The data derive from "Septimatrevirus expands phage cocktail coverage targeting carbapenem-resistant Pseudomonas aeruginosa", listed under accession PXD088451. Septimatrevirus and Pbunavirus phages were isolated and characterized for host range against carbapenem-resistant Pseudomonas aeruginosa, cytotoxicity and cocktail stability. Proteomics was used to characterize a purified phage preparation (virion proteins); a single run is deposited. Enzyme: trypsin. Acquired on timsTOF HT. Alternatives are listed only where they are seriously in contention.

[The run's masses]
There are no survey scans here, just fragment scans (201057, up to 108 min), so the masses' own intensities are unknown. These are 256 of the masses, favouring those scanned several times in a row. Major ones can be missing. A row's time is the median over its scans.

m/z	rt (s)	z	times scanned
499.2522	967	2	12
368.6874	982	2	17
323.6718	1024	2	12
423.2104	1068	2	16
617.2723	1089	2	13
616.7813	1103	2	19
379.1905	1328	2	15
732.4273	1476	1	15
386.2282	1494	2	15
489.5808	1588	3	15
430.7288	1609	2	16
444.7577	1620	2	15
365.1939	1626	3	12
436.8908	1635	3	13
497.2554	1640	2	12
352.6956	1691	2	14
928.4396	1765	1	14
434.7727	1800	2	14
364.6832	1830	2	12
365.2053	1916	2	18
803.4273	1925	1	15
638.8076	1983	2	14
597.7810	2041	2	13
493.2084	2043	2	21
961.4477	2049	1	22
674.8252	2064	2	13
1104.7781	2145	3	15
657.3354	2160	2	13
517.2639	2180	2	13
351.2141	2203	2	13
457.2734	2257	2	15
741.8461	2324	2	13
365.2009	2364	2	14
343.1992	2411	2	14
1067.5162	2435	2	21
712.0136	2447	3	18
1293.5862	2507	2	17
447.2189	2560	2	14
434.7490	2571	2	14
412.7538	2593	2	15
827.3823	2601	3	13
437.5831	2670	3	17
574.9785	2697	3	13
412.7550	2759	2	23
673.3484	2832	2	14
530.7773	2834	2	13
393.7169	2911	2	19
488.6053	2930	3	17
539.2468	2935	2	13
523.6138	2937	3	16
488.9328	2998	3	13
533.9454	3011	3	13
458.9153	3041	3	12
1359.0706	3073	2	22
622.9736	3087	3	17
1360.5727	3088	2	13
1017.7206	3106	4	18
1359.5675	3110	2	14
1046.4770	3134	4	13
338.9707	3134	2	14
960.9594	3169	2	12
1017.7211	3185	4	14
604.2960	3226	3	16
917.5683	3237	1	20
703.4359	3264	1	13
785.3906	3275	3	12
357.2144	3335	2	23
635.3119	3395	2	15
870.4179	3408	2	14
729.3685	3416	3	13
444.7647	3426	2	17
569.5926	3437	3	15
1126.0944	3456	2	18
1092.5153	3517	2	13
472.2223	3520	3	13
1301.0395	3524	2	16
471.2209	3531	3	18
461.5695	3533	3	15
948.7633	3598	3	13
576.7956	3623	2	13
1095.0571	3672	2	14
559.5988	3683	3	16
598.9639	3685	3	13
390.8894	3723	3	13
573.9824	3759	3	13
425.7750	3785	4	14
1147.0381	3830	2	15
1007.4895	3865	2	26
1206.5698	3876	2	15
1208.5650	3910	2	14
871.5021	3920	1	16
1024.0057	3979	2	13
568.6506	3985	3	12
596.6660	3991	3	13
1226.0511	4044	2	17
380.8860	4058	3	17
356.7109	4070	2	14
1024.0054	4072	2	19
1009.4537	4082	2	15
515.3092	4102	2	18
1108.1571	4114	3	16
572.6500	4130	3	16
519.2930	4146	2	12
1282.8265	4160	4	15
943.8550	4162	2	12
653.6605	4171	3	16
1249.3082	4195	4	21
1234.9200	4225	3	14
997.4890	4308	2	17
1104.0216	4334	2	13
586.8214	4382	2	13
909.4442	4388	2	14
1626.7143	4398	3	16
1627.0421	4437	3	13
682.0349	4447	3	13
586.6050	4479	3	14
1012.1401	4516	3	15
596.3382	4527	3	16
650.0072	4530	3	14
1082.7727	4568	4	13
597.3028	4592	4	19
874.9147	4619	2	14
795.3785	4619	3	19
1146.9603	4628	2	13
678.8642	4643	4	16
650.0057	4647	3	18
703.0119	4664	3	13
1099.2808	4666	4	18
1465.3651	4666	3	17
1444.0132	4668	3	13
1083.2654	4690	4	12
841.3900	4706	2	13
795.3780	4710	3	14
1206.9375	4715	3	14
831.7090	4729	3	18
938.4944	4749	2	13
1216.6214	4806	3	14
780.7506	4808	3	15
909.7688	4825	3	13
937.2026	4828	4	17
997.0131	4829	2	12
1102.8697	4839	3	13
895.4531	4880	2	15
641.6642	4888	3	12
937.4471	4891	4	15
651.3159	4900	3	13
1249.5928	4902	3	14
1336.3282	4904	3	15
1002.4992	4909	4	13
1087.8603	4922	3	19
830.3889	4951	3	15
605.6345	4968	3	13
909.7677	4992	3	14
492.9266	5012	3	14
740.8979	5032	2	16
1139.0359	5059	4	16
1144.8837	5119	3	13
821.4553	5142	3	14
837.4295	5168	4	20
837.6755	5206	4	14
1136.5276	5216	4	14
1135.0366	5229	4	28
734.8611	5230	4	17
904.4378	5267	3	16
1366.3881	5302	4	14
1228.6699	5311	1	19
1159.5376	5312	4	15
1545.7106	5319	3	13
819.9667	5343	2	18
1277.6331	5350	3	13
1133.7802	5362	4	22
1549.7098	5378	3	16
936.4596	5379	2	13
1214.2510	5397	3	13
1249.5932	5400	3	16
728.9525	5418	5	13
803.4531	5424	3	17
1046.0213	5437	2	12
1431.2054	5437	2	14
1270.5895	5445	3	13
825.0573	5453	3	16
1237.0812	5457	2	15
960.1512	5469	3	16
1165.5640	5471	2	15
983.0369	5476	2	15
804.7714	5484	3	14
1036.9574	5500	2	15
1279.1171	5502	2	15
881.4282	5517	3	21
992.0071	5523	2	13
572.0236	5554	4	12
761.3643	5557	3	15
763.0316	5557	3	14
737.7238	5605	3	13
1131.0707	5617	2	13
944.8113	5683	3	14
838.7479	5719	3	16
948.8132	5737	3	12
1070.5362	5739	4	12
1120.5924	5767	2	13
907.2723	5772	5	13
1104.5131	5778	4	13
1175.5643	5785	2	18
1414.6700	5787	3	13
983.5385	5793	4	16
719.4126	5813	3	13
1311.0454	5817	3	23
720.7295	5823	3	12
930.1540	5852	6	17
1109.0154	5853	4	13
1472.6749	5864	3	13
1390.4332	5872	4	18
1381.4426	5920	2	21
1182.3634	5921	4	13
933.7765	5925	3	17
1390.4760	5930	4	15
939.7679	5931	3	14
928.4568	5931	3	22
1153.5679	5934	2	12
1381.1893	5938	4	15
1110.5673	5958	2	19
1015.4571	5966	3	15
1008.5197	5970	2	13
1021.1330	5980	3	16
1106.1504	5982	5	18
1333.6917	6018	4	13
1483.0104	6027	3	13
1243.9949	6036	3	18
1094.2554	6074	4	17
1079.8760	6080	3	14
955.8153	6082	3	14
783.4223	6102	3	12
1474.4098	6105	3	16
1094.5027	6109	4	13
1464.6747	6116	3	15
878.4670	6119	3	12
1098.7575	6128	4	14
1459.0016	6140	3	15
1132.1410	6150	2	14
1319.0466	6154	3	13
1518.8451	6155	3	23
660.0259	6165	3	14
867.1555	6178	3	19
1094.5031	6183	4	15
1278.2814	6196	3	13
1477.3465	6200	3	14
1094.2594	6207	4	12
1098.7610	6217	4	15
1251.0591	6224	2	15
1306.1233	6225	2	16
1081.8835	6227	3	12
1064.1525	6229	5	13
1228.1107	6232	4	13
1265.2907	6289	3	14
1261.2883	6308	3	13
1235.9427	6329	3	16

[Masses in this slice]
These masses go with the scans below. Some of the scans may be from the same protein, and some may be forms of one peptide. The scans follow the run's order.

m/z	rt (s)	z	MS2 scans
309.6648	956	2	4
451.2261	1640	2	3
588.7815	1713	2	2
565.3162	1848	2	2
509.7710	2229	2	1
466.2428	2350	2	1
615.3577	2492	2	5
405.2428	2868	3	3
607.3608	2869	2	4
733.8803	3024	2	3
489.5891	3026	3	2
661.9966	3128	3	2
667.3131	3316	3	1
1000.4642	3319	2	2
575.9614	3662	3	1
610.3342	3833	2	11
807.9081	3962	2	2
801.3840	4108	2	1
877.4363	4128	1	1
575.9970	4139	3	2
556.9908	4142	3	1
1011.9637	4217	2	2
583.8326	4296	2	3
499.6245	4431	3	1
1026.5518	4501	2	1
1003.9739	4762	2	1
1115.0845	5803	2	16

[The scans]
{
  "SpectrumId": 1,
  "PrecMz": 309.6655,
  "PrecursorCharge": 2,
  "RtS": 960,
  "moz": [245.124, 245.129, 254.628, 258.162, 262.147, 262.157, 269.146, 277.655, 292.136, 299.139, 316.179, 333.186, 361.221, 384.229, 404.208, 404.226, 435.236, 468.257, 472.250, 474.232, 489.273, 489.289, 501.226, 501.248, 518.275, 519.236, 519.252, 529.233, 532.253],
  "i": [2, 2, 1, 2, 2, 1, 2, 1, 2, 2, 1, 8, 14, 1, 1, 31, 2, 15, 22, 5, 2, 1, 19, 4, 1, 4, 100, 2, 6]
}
Labelled peaks: -
First choice: none found

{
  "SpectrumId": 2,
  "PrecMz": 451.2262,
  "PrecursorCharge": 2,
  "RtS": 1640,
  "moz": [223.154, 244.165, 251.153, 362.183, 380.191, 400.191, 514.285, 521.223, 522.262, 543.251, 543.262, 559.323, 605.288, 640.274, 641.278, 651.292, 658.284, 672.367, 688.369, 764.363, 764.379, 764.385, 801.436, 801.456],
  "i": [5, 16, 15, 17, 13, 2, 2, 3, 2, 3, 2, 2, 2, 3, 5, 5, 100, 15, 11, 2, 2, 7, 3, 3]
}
Labelled peaks: y2 +PK (244.17), y4 +YD (522.26), y5 +E (651.29), y6 +L (764.39), b2 +HL (251.15), b3 +E (380.19), b4 +Y (543.25), b5 +D (658.28), b3-H2O (362.18), b5-H2O (640.27), a2 (223.15), int(LEYD) (521.22)
First choice: HLEYDPK (98%)

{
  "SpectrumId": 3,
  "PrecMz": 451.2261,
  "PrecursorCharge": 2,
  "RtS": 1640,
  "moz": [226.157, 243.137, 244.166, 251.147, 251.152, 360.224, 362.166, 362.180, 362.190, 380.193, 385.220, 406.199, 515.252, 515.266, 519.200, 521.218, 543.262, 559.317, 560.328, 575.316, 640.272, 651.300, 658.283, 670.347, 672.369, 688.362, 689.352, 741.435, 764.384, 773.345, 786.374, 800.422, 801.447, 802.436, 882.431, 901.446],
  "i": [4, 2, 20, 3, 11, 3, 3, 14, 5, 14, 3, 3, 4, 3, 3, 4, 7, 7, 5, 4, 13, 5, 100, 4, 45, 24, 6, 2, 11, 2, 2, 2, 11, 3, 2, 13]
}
The same precursor as scan 2 and at about the same time. The peaks in common include scan 2's b2, b3, b4, b5, y2, y5 and y6.
Labelled peaks: y2 +PK (244.17), y5 +EYD (651.30), y6 +L (764.38), b2 +HL (251.15), b3 +E (380.19), b4 +Y (543.26), b5 +D (658.28), y2-H2O (226.16), b3-H2O (362.18), b5-H2O (640.27), a4 (515.27), p (901.45), int(LE) (243.14), int(LEY) (406.20)
First choice: HLEYDPK (98%)

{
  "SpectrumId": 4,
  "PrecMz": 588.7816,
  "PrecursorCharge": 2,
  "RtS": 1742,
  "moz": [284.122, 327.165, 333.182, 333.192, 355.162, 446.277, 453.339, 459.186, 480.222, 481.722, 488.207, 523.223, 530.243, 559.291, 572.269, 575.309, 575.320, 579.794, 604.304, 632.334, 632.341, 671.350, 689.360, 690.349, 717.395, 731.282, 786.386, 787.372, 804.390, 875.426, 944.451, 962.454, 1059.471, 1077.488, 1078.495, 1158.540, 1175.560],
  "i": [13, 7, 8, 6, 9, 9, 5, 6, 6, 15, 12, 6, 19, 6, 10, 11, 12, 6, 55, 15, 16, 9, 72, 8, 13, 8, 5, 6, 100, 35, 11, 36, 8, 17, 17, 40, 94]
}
Labelled peaks: y3 +SAR (333.19), y4 +I (446.28), y5 +E (575.32), y6 +G (632.33), y7 +G (689.36), y8 +D (804.39), y9 +A (875.43), y10 +S (962.45), y10++ (481.72), y11 +D (1077.49), b5 (488.21), b8 +GGE (731.28), y7-H2O (671.35), y8-H2O (786.39), y8-NH3 (787.37), y10-H2O (944.45), y11-H2O (1059.47), y11-H2O++ (530.24), b3-H2O (284.12), b4-H2O (355.16), y11 iso1 (1078.50)
First choice: VDSADGGEISAR (99%)

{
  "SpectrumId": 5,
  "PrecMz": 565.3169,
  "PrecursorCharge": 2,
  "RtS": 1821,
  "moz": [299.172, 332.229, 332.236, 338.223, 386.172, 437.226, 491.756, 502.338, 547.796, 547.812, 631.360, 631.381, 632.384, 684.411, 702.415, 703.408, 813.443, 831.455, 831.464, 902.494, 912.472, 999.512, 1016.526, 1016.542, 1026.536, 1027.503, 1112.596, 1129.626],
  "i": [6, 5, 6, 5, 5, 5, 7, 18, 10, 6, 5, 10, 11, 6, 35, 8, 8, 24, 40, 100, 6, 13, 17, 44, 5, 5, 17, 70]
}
Labelled peaks: y3 +GKK (332.23), y5 +GL (502.34), y6 +E (631.38), y7 +A (702.42), y8 +E (831.46), y9 +A (902.49), y10 +N (1016.54), b3 +LNA (299.17), y7-H2O (684.41), y8-H2O (813.44), y10-NH3 (999.51), p (1129.63)
First choice: LNAEAEGLGKK (99%)

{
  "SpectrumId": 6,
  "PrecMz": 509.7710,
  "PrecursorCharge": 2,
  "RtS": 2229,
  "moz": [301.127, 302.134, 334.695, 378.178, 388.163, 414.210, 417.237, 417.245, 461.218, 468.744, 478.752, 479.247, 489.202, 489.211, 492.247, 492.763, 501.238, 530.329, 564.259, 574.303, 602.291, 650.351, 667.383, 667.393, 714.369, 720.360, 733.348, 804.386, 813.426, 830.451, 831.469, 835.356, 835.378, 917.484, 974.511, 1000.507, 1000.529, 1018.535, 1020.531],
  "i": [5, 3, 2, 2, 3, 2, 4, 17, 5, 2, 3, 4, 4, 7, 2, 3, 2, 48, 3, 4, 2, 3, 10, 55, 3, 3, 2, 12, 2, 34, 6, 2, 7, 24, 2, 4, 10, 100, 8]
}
Labelled peaks: y3 +IER (417.25), y4 +L (530.33), y5 +H (667.39), y6 +Y (830.45), y7 +S (917.48), b4 (489.21), b5 +L (602.29), y6-NH3 (813.43), a4 (461.22), p (1018.54), int(YH) (301.13), int(SYH) (388.16)
First choice: TSYHLIER (99%)

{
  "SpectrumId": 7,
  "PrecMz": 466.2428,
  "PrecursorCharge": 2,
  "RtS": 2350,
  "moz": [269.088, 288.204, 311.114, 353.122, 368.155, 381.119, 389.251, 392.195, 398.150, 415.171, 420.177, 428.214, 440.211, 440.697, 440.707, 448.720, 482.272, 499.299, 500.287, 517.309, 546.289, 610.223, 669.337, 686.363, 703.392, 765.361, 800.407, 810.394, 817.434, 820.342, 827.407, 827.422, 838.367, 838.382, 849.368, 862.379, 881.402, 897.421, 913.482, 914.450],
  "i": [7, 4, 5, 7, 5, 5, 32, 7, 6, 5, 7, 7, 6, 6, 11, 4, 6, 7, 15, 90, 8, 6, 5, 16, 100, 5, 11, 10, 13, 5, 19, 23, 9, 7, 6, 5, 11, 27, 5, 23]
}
Labelled peaks: y2 +IR (288.20), y3 +T (389.25), y4 +Q (517.31), y5 +W (703.39), y6 +N (817.43), b3 +NNW (415.17), y4-H2O (499.30), y4-NH3 (500.29), y5-NH3 (686.36), y6-NH3 (800.41), b3-NH3 (398.15)
First choice: NNWQTIR (95%)

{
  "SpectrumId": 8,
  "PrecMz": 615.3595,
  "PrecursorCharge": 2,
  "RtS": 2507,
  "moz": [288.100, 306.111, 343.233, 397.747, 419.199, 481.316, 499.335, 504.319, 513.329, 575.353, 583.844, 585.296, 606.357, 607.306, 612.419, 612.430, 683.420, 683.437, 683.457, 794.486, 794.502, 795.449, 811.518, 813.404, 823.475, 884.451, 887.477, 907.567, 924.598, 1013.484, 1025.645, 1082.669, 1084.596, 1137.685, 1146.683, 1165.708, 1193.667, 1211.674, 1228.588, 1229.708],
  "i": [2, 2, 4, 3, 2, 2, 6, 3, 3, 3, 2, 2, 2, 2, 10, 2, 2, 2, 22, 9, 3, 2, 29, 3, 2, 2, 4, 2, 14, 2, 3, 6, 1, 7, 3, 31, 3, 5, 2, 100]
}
Labelled peaks: y3 +PVK (343.23), y4 +R (499.34), y5 +L (612.42), y6 +A (683.46), y7 +Q (811.52), y8 +I (924.60), y9 +T (1025.65), y9++ (513.33), y10 +G (1082.67), b3 +M[+15.9949]GT (306.11), b4 +I (419.20), b8 (887.48), y7-NH3 (794.49), y7-NH3++ (397.75), y8-NH3 (907.57), y9-H2O++ (504.32), b3-H2O (288.10), b8-CH4SO (823.48), p (1229.71)
First choice: M[+15.9949]GTIQALRPVK (99%)

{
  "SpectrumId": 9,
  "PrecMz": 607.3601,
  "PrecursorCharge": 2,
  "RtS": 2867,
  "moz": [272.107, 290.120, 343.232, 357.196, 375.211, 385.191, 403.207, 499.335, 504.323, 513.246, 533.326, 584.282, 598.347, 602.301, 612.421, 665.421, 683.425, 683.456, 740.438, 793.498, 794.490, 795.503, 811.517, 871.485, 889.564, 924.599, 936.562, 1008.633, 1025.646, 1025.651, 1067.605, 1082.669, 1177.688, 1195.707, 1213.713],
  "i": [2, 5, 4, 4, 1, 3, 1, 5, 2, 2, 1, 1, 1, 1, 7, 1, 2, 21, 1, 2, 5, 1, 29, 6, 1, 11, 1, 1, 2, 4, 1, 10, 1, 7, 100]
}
Relative to scan 8, the neutral mass is about 16.00 Da lighter. Shared peaks include that scan's y3, y4, y5, y6, y7, y8, y9 and y10. Shifted by that mass: that scan's b3 to 290.12, b4 to 403.21, b8 to 871.49.
Labelled peaks: y3 +PVK (343.23), y4 +R (499.34), y5 +L (612.42), y6 +A (683.46), y7 +Q (811.52), y8 +I (924.60), y9 +T (1025.65), y10 +G (1082.67), b3 +MGT (290.12), b4 +I (403.21), b6 +QA (602.30), b8 +LR (871.49), b10 +PV (1067.61), y7-NH3 (794.49), y9-NH3 (1008.63), y9-H2O++ (504.32), y10-NH3++ (533.33), b3-H2O (272.11), b4-H2O (385.19), b5-H2O (513.25), b6-H2O (584.28), p-H2O++ (598.35), p (1213.71)
First choice: MGTIQALRPVK (99%)

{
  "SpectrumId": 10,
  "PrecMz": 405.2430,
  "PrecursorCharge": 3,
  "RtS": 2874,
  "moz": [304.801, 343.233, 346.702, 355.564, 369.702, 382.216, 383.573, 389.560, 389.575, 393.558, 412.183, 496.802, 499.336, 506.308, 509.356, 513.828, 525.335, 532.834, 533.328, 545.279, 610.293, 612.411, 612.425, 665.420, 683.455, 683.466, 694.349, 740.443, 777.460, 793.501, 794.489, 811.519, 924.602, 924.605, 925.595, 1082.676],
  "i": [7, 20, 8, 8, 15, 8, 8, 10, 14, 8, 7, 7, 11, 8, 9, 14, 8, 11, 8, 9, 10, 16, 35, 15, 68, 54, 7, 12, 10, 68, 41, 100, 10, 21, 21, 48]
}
The same neutral mass as scan 9, in a different charge state and at about the same time. Shared peaks include that scan's y3, y4, y5, y6, y7, y8 and y10.
Labelled peaks: y3 +PVK (343.23), y4 +R (499.34), y5 +L (612.43), y6 +A (683.46), y7 +Q (811.52), y8 +I (924.60), y10 +GT (1082.68), y7-NH3 (794.49), y10-H2O++ (532.83), y10-NH3++ (533.33)
First choice: MGTIQALRPVK (99%)

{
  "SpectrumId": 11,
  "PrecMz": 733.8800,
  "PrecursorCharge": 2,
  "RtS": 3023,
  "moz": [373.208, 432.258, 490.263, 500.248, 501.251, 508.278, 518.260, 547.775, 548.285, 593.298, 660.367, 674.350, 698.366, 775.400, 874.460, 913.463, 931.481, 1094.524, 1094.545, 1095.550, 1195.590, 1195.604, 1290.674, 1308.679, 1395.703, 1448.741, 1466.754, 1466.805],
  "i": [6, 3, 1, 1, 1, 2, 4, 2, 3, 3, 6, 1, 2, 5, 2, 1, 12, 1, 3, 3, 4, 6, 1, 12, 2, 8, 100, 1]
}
Labelled peaks: y3 +REK (432.26), y5 +LD (660.37), y6 +D (775.40), y7 +V (874.46), y8 +G (931.48), y9 +Y (1094.55), y9++ (547.78), y10 +T (1195.59), y11 +L (1308.68), y12 +S (1395.70), y12++ (698.37), b4 (373.21), b6 +YG (593.30), y8-H2O (913.46), y11-H2O (1290.67), b5-H2O (518.26), b7-H2O (674.35), p (1466.75), int(DLDR) (500.25), y9 iso1 (1095.55)
First choice: ASLTYGVDLDREK (99%)

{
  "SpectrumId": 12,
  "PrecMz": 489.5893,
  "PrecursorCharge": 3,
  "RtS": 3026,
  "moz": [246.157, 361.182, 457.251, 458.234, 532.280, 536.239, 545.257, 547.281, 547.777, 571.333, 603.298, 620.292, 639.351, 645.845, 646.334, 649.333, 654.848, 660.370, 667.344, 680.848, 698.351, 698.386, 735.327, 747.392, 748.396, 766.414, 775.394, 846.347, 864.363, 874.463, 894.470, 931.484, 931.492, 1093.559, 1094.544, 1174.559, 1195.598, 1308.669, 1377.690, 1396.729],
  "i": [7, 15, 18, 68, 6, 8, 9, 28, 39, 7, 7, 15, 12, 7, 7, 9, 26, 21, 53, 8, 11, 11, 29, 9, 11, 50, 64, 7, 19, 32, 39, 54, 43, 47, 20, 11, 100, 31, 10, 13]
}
The same neutral mass as scan 11, at another charge and at about the same time. The peaks in common include that scan's y6, y7, y8, y9, y9++, y10, y11 and y12++.
Labelled peaks: y4 (547.28), y5 +L (660.37), y6 +D (775.39), y7 +V (874.46), y8 +G (931.48), y9 +Y (1094.54), y9++ (547.78), y10 +T (1195.60), y11 +L (1308.67), y11++ (654.85), y12++ +S (698.35), y11-H2O++ (645.85), y11-NH3++ (646.33), y12-H2O (1377.69), b11-NH3 (1174.56)
First choice: ASLTYGVDLDREK (99%)

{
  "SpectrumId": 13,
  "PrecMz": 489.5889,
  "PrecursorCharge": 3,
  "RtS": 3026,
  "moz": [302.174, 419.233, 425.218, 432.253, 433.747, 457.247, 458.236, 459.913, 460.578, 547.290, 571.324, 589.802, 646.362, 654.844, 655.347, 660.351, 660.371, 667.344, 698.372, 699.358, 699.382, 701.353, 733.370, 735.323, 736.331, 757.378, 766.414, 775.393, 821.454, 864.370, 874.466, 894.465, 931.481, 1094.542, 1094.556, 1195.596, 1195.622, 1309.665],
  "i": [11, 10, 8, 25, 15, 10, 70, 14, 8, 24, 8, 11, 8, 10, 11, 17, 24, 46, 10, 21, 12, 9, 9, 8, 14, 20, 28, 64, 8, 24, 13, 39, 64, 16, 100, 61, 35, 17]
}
Same neutral mass as scan 11, at another charge and at about the same time. Shared peaks include scan 11's y3, y5, y6, y7, y8, y9, y10 and y12++.
Labelled peaks: y3 +REK (432.25), y4 +D (547.29), y5 +L (660.37), y6 +D (775.39), y7 +V (874.47), y8 +G (931.48), y9 +Y (1094.54), y10 +T (1195.60), y11++ +L (654.84), y12++ +S (698.37), y6-H2O (757.38), y8-H2O++ (457.25), int(SLT) (302.17), y11++ iso1 (655.35)
First choice: ASLTYGVDLDREK (99%)

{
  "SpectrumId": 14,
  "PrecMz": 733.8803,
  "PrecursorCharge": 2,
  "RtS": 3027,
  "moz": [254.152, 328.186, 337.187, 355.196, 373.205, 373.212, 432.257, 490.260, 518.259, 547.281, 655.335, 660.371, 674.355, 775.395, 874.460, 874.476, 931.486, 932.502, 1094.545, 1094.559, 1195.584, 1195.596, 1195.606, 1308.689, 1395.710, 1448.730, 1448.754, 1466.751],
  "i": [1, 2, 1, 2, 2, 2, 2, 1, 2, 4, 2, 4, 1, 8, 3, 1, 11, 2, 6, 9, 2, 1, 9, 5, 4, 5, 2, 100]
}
The same neutral mass as scan 12, at another charge and at about the same time. Recurring here: scan 12's y4, y5, y6, y7, y8, y9, y10 and y11.
Labelled peaks: y3 +REK (432.26), y4 +D (547.28), y5 +L (660.37), y6 +D (775.40), y7 +V (874.46), y8 +G (931.49), y9 +Y (1094.55), y10 +T (1195.60), y11 +L (1308.69), y12 +S (1395.71), b4 (373.21), b3-H2O (254.15), b4-H2O (355.20), b5-H2O (518.26), b7-H2O (674.36), p (1466.75), int(VDL) (328.19)
First choice: ASLTYGVDLDREK (99%)

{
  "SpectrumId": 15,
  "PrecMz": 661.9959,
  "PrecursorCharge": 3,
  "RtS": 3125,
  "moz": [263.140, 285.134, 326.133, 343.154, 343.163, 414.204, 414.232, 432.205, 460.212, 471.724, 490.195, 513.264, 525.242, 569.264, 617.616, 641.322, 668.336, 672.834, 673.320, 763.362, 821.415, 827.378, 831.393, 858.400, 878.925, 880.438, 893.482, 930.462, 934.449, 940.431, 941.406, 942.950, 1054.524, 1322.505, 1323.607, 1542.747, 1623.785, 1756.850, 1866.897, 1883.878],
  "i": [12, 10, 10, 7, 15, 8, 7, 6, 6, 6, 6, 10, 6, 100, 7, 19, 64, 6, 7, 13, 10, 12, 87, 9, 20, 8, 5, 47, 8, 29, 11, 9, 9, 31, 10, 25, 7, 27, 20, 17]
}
Labelled peaks: y4 (569.26), y4++ (285.13), y5 +V (668.34), y6 +Y (831.39), y7 +V (930.46), y13 (1542.75), y14++ +V (821.42), y15 +D (1756.85), y15++ (878.93), y16++ +Q (942.95), b3 +VQD (343.16), b5 +VA (513.26), b6 +Q (641.32), b10 (1054.52), y13-NH3++ (763.36), y14-H2O (1623.79), y16-H2O (1866.90), y16-NH3++ (934.45), b3-NH3 (326.13), int(VY) (263.14)
First choice: VQDVAQGNEIVYVPC[+57.0215]HR (99%)

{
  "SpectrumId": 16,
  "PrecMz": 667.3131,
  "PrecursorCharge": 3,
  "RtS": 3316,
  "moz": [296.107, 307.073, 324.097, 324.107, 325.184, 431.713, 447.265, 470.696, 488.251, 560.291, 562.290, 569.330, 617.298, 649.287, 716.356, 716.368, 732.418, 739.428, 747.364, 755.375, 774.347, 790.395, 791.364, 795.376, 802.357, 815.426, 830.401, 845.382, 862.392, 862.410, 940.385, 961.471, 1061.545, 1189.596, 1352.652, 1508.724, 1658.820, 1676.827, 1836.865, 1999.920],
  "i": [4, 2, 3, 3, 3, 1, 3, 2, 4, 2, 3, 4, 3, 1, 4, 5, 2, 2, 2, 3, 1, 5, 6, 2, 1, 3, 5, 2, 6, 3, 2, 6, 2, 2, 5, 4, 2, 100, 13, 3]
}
Labelled peaks: y4 (447.27), y5 +D (562.29), y7 +ND (791.36), y8 +A (862.41), y9 +V (961.47), y11 +EV (1189.60), y12 +Y (1352.65), y14 +GV (1508.72), y15++ +A (790.40), y16 +P (1676.83), y17 +C[+57.0215] (1836.87), b2 +YC[+57.0215] (324.10), b8 (940.39), y7-NH3 (774.35), y8-NH3 (845.38), y16-H2O (1658.82), y16-NH3++ (830.40), a2 (296.11), p (1999.92), int(PAGVY) (488.25), int(PAGVYE) (617.30)
First choice: YC[+57.0215]PAGVYEVVANDDGSKR (99%)

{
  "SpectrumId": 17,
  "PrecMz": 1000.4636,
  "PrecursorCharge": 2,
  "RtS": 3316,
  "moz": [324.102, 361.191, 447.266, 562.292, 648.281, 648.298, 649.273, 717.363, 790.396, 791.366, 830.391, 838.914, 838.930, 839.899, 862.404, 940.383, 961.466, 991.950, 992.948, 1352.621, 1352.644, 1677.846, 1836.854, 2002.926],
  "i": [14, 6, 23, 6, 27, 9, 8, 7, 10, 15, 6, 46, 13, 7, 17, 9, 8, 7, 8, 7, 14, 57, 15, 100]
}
The same neutral mass as scan 16, at another charge and at about the same time. The peaks in common include scan 16's y4, y5, y7, y8, y9, y12, y15++ and y17.
Labelled peaks: y4 (447.27), y5 +D (562.29), y7 +ND (791.37), y8 +A (862.40), y9 +V (961.47), y12 +YEV (1352.64), y15++ +AGV (790.40), y16++ +P (838.91), y17 +C[+57.0215] (1836.85), b2 +YC[+57.0215] (324.10), b6 (648.28), b8 +YE (940.38), y13-H2O++ (717.36), y16-NH3++ (830.39), p-NH3++ (991.95)
First choice: YC[+57.0215]PAGVYEVVANDDGSKR (99%)

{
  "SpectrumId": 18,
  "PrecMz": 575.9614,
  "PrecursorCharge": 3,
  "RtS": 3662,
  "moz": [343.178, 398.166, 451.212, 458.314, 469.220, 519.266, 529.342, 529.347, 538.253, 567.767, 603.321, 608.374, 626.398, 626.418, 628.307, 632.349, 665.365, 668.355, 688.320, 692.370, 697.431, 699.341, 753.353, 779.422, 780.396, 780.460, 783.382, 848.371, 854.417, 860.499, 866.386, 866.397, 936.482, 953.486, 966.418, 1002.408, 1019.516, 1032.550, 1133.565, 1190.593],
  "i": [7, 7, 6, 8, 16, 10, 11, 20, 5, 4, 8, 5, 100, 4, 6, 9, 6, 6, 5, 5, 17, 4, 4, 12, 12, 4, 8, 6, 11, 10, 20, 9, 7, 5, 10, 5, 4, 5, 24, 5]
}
Labelled peaks: y4 (458.31), y5 +A (529.35), y6 +P (626.40), y7 +A (697.43), y8 +Y (860.50), y10 +GD (1032.55), b4 (469.22), b8 (866.39), b4-H2O (451.21), b8-H2O (848.37), int(PQGD) (398.17)
First choice: HMLSPQGDYAPAGLIR (90%)

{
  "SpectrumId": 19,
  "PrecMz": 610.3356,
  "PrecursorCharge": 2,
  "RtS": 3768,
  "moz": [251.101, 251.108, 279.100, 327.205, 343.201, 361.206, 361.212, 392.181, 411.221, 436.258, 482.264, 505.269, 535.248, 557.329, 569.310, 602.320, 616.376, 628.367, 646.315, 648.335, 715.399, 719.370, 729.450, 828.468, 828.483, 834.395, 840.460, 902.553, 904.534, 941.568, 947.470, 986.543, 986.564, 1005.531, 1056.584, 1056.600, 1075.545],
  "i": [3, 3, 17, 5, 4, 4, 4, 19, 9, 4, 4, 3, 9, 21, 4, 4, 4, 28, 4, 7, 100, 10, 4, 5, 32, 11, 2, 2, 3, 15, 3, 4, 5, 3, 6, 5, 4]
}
Labelled peaks: y3 +VDK (361.21), y5 +PV (557.33), y6 +A (628.37), y7 +S (715.40), y8 +I (828.48), y9 +L (941.57), y10 +D (1056.60), b2 +YD (279.10), b3 +L (392.18), b4 +I (505.27), y3-H2O (343.20), a2 (251.10), int(PVVD) (411.22)
First choice: YDLISAPVVDK (99%)

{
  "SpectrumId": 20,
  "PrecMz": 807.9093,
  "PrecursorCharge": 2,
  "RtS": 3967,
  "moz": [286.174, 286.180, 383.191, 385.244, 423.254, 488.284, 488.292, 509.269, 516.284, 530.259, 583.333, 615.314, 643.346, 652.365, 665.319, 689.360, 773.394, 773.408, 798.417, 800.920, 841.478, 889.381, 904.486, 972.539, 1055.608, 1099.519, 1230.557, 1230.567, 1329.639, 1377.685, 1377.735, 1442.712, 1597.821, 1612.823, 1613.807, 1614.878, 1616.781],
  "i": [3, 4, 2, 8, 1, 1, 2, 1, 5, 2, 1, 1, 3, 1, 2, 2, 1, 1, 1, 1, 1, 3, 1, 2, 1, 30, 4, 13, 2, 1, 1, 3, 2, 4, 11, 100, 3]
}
Labelled peaks: y5 (615.31), y7 +C[+57.0215]N (889.38), y9 +PI (1099.52), y10 +M (1230.56), y11 +V (1329.64), y11++ (665.32), y12 +I (1442.71), b3 +TAI (286.17), b4 +V (385.24), b5 +M (516.28), a5 (488.29)
First choice: TAIVMPIC[+57.0215]NEDVPR (90%)

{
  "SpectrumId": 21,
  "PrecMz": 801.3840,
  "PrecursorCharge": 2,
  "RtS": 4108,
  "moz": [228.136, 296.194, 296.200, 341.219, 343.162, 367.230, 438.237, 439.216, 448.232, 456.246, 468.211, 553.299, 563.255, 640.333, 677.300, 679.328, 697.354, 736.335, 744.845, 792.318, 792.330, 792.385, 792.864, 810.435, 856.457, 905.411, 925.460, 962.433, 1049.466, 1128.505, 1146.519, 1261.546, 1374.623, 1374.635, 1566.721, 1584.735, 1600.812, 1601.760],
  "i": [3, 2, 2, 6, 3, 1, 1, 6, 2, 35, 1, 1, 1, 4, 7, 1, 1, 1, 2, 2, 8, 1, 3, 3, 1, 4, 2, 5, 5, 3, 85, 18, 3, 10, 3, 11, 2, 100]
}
Labelled peaks: y3 +SWR (448.23), y4 +D (563.26), y5 +N (677.30), y6 +D (792.33), y7 +L (905.41), y8 +G (962.43), y9 +S (1049.47), y10 +P (1146.52), y11 +D (1261.55), y12 +L (1374.62), y13++ +N (744.85), b2 +LN (228.14), b3 +L (341.22), b4 +D (456.25), b5 +P (553.30), b6 +S (640.33), b7 +G (697.35), b8 +L (810.44), b9 +D (925.46), y10-H2O (1128.51), y13-NH3++ (736.34), b4-H2O (438.24), b4-NH3 (439.22), p-H2O++ (792.39), p-NH3++ (792.86), p (1601.76), int(NLD) (343.16)
First choice: LNLDPSGLDNDSWR (99%)

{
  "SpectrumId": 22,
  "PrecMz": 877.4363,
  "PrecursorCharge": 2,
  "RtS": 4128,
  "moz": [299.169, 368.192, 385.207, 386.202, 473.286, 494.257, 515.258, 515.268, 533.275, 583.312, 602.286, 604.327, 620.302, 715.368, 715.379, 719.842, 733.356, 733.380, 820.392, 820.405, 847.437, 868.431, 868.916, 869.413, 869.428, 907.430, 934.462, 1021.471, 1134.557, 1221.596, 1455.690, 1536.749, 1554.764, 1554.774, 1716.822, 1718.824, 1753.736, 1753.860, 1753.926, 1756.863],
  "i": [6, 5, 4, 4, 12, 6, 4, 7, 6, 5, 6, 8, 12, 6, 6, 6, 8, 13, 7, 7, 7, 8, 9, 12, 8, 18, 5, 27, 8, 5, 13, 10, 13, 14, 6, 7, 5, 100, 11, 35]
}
Labelled peaks: y4 (473.29), y5 +M (604.33), y6 +E (733.36), y7 +S (820.39), y8 +S (907.43), y9 +N (1021.47), y10 +L (1134.56), y11 +S (1221.60), y13 +SF (1455.69), y14 +V (1554.76), b3 +AQV (299.17), b4 +S (386.20), b5 +F (533.28), b6 +S (620.30), b7 +L (733.38), b8 +N (847.44), b9 +S (934.46), y6-H2O (715.37), y13-NH3++ (719.84), y14-H2O (1536.75), b4-H2O (368.19), b5-H2O (515.26), b6-H2O (602.29), b7-H2O (715.38), p-H2O++ (868.43), p-NH3++ (868.92), p (1753.86), p-NH3++ iso1 (869.41)
First choice: AQVSFSLNSSEMNAIR (99%)

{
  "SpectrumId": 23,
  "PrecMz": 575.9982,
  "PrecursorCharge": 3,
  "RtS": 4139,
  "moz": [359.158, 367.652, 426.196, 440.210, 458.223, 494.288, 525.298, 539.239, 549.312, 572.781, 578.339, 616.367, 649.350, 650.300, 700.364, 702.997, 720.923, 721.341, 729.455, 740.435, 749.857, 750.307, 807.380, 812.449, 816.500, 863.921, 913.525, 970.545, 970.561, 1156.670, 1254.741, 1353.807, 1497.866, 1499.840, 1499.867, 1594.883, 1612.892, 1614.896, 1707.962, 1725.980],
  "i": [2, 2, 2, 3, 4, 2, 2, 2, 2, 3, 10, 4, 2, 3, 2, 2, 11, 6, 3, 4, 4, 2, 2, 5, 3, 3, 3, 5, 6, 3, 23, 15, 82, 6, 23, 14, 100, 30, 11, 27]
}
Labelled peaks: y6 (616.37), y7 +L (729.46), y9 +PS (913.53), y10 +G (970.56), y11++ +K[+57.0215] (578.34), y12 +V (1254.74), y13 +V (1353.81), y14++ +S (720.92), y15 +G (1497.87), y16 +D (1612.89), y15-H2O++ (740.44), y16-H2O (1594.88), p (1725.98), int(DGSV) (359.16)
First choice: IDGSVVK[+57.0215]GPSLADLVAK (90%)

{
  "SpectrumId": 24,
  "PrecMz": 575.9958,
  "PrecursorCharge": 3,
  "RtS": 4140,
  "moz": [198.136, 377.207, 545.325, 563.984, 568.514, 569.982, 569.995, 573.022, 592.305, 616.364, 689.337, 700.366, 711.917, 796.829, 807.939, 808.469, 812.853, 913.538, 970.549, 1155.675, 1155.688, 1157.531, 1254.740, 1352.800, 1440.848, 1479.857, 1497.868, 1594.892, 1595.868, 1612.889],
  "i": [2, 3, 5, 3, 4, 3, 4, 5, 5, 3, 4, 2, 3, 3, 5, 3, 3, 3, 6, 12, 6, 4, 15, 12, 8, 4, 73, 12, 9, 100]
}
The same precursor as scan 23 and at about the same time. The peaks in common include that scan's y6, y9, y10, y12, y15 and y16.
Labelled peaks: y5 (545.33), y6 +A (616.36), y9 +PSL (913.54), y10 +G (970.55), y11 +K[+57.0215] (1155.68), y12 +V (1254.74), y14 +SV (1440.85), y15 +G (1497.87), y16 +D (1612.89), y14-H2O++ (711.92), y15-H2O (1479.86), y16-H2O (1594.89), y16-NH3 (1595.87), p-H2O+++ (570.00)
First choice: IDGSVVK[+57.0215]GPSLADLVAK (90%)

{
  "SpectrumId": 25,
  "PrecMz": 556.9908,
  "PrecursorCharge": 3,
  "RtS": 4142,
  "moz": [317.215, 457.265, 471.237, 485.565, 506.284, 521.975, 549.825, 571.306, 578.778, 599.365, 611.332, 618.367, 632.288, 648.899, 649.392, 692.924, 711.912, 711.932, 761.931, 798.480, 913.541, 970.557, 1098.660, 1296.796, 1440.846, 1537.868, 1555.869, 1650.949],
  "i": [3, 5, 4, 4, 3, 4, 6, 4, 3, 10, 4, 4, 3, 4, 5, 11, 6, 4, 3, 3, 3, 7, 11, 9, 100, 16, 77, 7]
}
Relative to scan 24, the neutral mass is about 57.02 Da lighter. Shared peaks include that scan's y9 and y10. Moved by the same mass: scan 24's y11 to 1098.66, y15 to 1440.85, y16 to 1555.87.
Labelled peaks: y3 +VAK (317.22), y9 (913.54), y9++ (457.27), y10 +G (970.56), y11 +K (1098.66), y11++ (549.83), y12++ +V (599.37), y13 +V (1296.80), y13++ (648.90), y15 +GS (1440.85), y16 +D (1555.87), b6 (571.31), b16++ (761.93), y8-H2O (798.48), y15-H2O++ (711.91), y16-H2O (1537.87), b13-H2O++ (611.33)
First choice: IDGSVVKGPSLADLVAK (99%)

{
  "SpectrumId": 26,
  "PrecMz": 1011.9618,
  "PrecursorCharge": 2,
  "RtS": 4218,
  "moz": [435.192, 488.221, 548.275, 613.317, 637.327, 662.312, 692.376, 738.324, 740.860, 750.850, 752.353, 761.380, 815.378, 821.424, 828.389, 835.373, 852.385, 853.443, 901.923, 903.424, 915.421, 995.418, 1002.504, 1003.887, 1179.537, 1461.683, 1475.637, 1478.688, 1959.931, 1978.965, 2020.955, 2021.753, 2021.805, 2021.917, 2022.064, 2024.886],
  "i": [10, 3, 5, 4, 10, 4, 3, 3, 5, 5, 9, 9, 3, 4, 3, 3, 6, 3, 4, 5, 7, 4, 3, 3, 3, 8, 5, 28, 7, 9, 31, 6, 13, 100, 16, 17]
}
Labelled peaks: y5 (637.33), y6 +D (752.35), y7 +Y (915.42), y12 (1475.64), y12++ (738.32), y14++ +DI (852.39), y15++ +V (901.92), b4 (435.19), b5 +I (548.28), b6 +N (662.31), b9 +DAM[+15.9949] (995.42)
First choice: GYVDINDAM[+15.9949]LYDFQQSK (99%)

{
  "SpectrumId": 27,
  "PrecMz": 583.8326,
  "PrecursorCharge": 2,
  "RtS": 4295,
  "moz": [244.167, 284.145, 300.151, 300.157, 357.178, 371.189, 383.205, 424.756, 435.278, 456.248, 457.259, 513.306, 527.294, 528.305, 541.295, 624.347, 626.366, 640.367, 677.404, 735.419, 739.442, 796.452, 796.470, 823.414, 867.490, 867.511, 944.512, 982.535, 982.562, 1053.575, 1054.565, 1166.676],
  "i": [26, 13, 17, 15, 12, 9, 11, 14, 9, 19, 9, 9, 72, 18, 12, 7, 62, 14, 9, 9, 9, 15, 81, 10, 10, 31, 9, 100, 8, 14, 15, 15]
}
Labelled peaks: y2 +PK (244.17), y4 +PW (527.29), y5 +V (626.37), y6 +L (739.44), y7 +G (796.47), y8 +A (867.51), y9 +D (982.54), y10 +A (1053.58), b3 +LAD (300.16), b4 +A (371.19), b6 +GL (541.30), b7 +V (640.37), a6 (513.31), int(DAGL) (357.18), int(VPW) (383.21)
First choice: LADAGLVPWPK (99%)

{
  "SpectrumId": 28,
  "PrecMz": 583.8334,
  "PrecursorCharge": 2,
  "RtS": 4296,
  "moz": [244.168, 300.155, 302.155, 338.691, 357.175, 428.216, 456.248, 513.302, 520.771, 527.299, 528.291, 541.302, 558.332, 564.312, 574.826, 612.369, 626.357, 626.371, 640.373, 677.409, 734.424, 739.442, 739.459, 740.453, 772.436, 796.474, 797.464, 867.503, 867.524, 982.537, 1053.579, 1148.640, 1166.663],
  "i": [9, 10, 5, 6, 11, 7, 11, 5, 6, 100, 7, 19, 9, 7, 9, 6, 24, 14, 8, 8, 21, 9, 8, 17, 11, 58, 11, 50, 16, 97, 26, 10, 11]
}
Same precursor as scan 27 and at about the same time. The peaks in common include that scan's y2, y4, y5, y6, y7, y8, y9 and y10.
Labelled peaks: y2 +PK (244.17), y4 +PW (527.30), y5 +V (626.37), y6 +L (739.44), y7 +G (796.47), y8 +A (867.50), y9 +D (982.54), y10 +A (1053.58), b3 +LAD (300.16), b5 +AG (428.22), b6 +L (541.30), b7 +V (640.37), a6 (513.30), p-H2O++ (574.83), p (1166.66)
First choice: LADAGLVPWPK (99%)

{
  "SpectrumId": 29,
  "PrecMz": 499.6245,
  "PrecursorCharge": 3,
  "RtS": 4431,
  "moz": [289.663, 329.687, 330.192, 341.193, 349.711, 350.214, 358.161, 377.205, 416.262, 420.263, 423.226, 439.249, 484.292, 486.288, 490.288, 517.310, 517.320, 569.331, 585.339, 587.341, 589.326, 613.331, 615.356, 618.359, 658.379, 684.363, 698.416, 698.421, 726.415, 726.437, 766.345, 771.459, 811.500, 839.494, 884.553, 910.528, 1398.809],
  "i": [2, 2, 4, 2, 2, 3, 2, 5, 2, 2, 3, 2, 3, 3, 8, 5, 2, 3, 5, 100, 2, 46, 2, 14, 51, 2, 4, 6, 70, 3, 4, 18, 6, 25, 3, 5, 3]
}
Labelled peaks: y3 +TEK (377.21), y4 +L (490.29), y5 +P (587.34), y6 +A (658.38), y6++ (329.69), y7 +L (771.46), y8 +L (884.55), b4 (484.29), b5 +E (613.33), b6 +L (726.42), b7 +L (839.49), b8 +A (910.53), y5-H2O (569.33), a5 (585.34), a6 (698.42), a7 (811.50), int(VEE) (358.16)
First choice: VRVEELLAPLTEK (90%)
Likely co-fragmented peptide: ATM[+15.9949]EIFGLTTQLR, 3+, precursor 499.60. Ions: y3 (416.26), y4 (517.31), y5 (618.36), b7 (766.35)

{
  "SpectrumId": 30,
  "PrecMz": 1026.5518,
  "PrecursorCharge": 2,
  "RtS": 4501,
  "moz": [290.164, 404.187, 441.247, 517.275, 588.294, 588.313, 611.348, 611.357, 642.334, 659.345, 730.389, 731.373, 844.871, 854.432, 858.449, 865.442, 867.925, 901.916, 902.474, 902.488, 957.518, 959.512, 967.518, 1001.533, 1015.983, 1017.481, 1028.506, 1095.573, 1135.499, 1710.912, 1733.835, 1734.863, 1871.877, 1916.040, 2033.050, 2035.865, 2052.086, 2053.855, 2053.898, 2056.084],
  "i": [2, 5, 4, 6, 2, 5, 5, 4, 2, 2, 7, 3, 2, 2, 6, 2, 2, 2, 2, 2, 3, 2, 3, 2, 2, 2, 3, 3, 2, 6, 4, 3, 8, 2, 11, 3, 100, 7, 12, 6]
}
Labelled peaks: y3 +DNR (404.19), y4 +L (517.28), y5 +A (588.31), y6 +A (659.35), y7 +A (730.39), y8 +Q (858.45), y9 +V (957.52), y16 (1710.91), b5 (441.25), b7 +GL (611.35), b9 +NE (854.43), b10 +L (967.52), b11 +Q (1095.57), p (2052.09)
First choice: GGQVVGLNELQVQAAALDNR (99%)

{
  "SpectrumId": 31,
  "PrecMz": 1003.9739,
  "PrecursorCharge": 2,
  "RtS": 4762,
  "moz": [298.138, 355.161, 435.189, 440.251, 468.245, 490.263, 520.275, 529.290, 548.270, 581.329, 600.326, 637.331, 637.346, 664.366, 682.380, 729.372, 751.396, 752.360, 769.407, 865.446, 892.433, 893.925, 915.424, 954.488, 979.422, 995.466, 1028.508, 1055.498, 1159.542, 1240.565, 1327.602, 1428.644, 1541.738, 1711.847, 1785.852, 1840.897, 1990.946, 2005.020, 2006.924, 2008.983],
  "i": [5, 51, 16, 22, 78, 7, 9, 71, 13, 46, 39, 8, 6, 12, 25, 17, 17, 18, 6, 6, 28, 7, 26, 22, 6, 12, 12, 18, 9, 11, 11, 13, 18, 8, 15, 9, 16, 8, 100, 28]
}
Relative to scan 26, this peptide measures about 15.98 Da lighter. Recurring here: scan 26's b4, b5, y5, y6 and y7. Moved by the same mass, divided by the ion's charge: that scan's b9 to 979.42, y15++ to 893.93.
Labelled peaks: y4 (490.26), y5 +F (637.33), y6 +D (752.36), y7 +Y (915.42), y8 +L (1028.51), y9 +M (1159.54), y15++ (893.93), b4 (435.19), b5 +I (548.27), b9 (979.42), y11-H2O (1327.60), a5 (520.28), p (2006.92)
First choice: GYVDINDAMLYDFQQSK (90%)

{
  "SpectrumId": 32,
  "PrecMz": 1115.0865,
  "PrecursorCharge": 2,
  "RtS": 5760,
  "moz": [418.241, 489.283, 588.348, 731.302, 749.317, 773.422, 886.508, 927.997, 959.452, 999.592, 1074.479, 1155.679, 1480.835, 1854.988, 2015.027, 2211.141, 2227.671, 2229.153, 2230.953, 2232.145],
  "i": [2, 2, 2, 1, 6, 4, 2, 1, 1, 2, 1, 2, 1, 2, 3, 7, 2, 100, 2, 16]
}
Labelled peaks: -
First choice: no peptide assigned

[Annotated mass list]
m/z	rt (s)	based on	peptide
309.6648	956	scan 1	unknown
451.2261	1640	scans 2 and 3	HLEYDPK
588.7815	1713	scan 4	VDSADGGEISAR
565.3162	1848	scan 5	LNAEAEGLGKK
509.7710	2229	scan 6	TSYHLIER
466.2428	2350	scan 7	NNWQTIR
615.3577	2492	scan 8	M[+15.9949]GTIQALRPVK
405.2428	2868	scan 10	MGTIQALRPVK
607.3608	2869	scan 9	MGTIQALRPVK
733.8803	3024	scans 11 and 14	ASLTYGVDLDREK
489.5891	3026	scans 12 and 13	ASLTYGVDLDREK
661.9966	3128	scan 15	VQDVAQGNEIVYVPC[+57.0215]HR
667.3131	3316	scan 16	YC[+57.0215]PAGVYEVVANDDGSKR
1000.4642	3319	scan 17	YC[+57.0215]PAGVYEVVANDDGSKR
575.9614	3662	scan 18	HMLSPQGDYAPAGLIR
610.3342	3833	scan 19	YDLISAPVVDK
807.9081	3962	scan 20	TAIVMPIC[+57.0215]NEDVPR
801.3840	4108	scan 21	LNLDPSGLDNDSWR
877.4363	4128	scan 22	AQVSFSLNSSEMNAIR
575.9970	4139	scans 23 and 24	IDGSVVK[+57.0215]GPSLADLVAK
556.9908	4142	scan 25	IDGSVVKGPSLADLVAK
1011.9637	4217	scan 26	GYVDINDAM[+15.9949]LYDFQQSK
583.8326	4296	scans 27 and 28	LADAGLVPWPK
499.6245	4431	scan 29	VRVEELLAPLTEK
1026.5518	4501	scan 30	GGQVVGLNELQVQAAALDNR
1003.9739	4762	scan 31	GYVDINDAMLYDFQQSK
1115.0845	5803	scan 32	unknown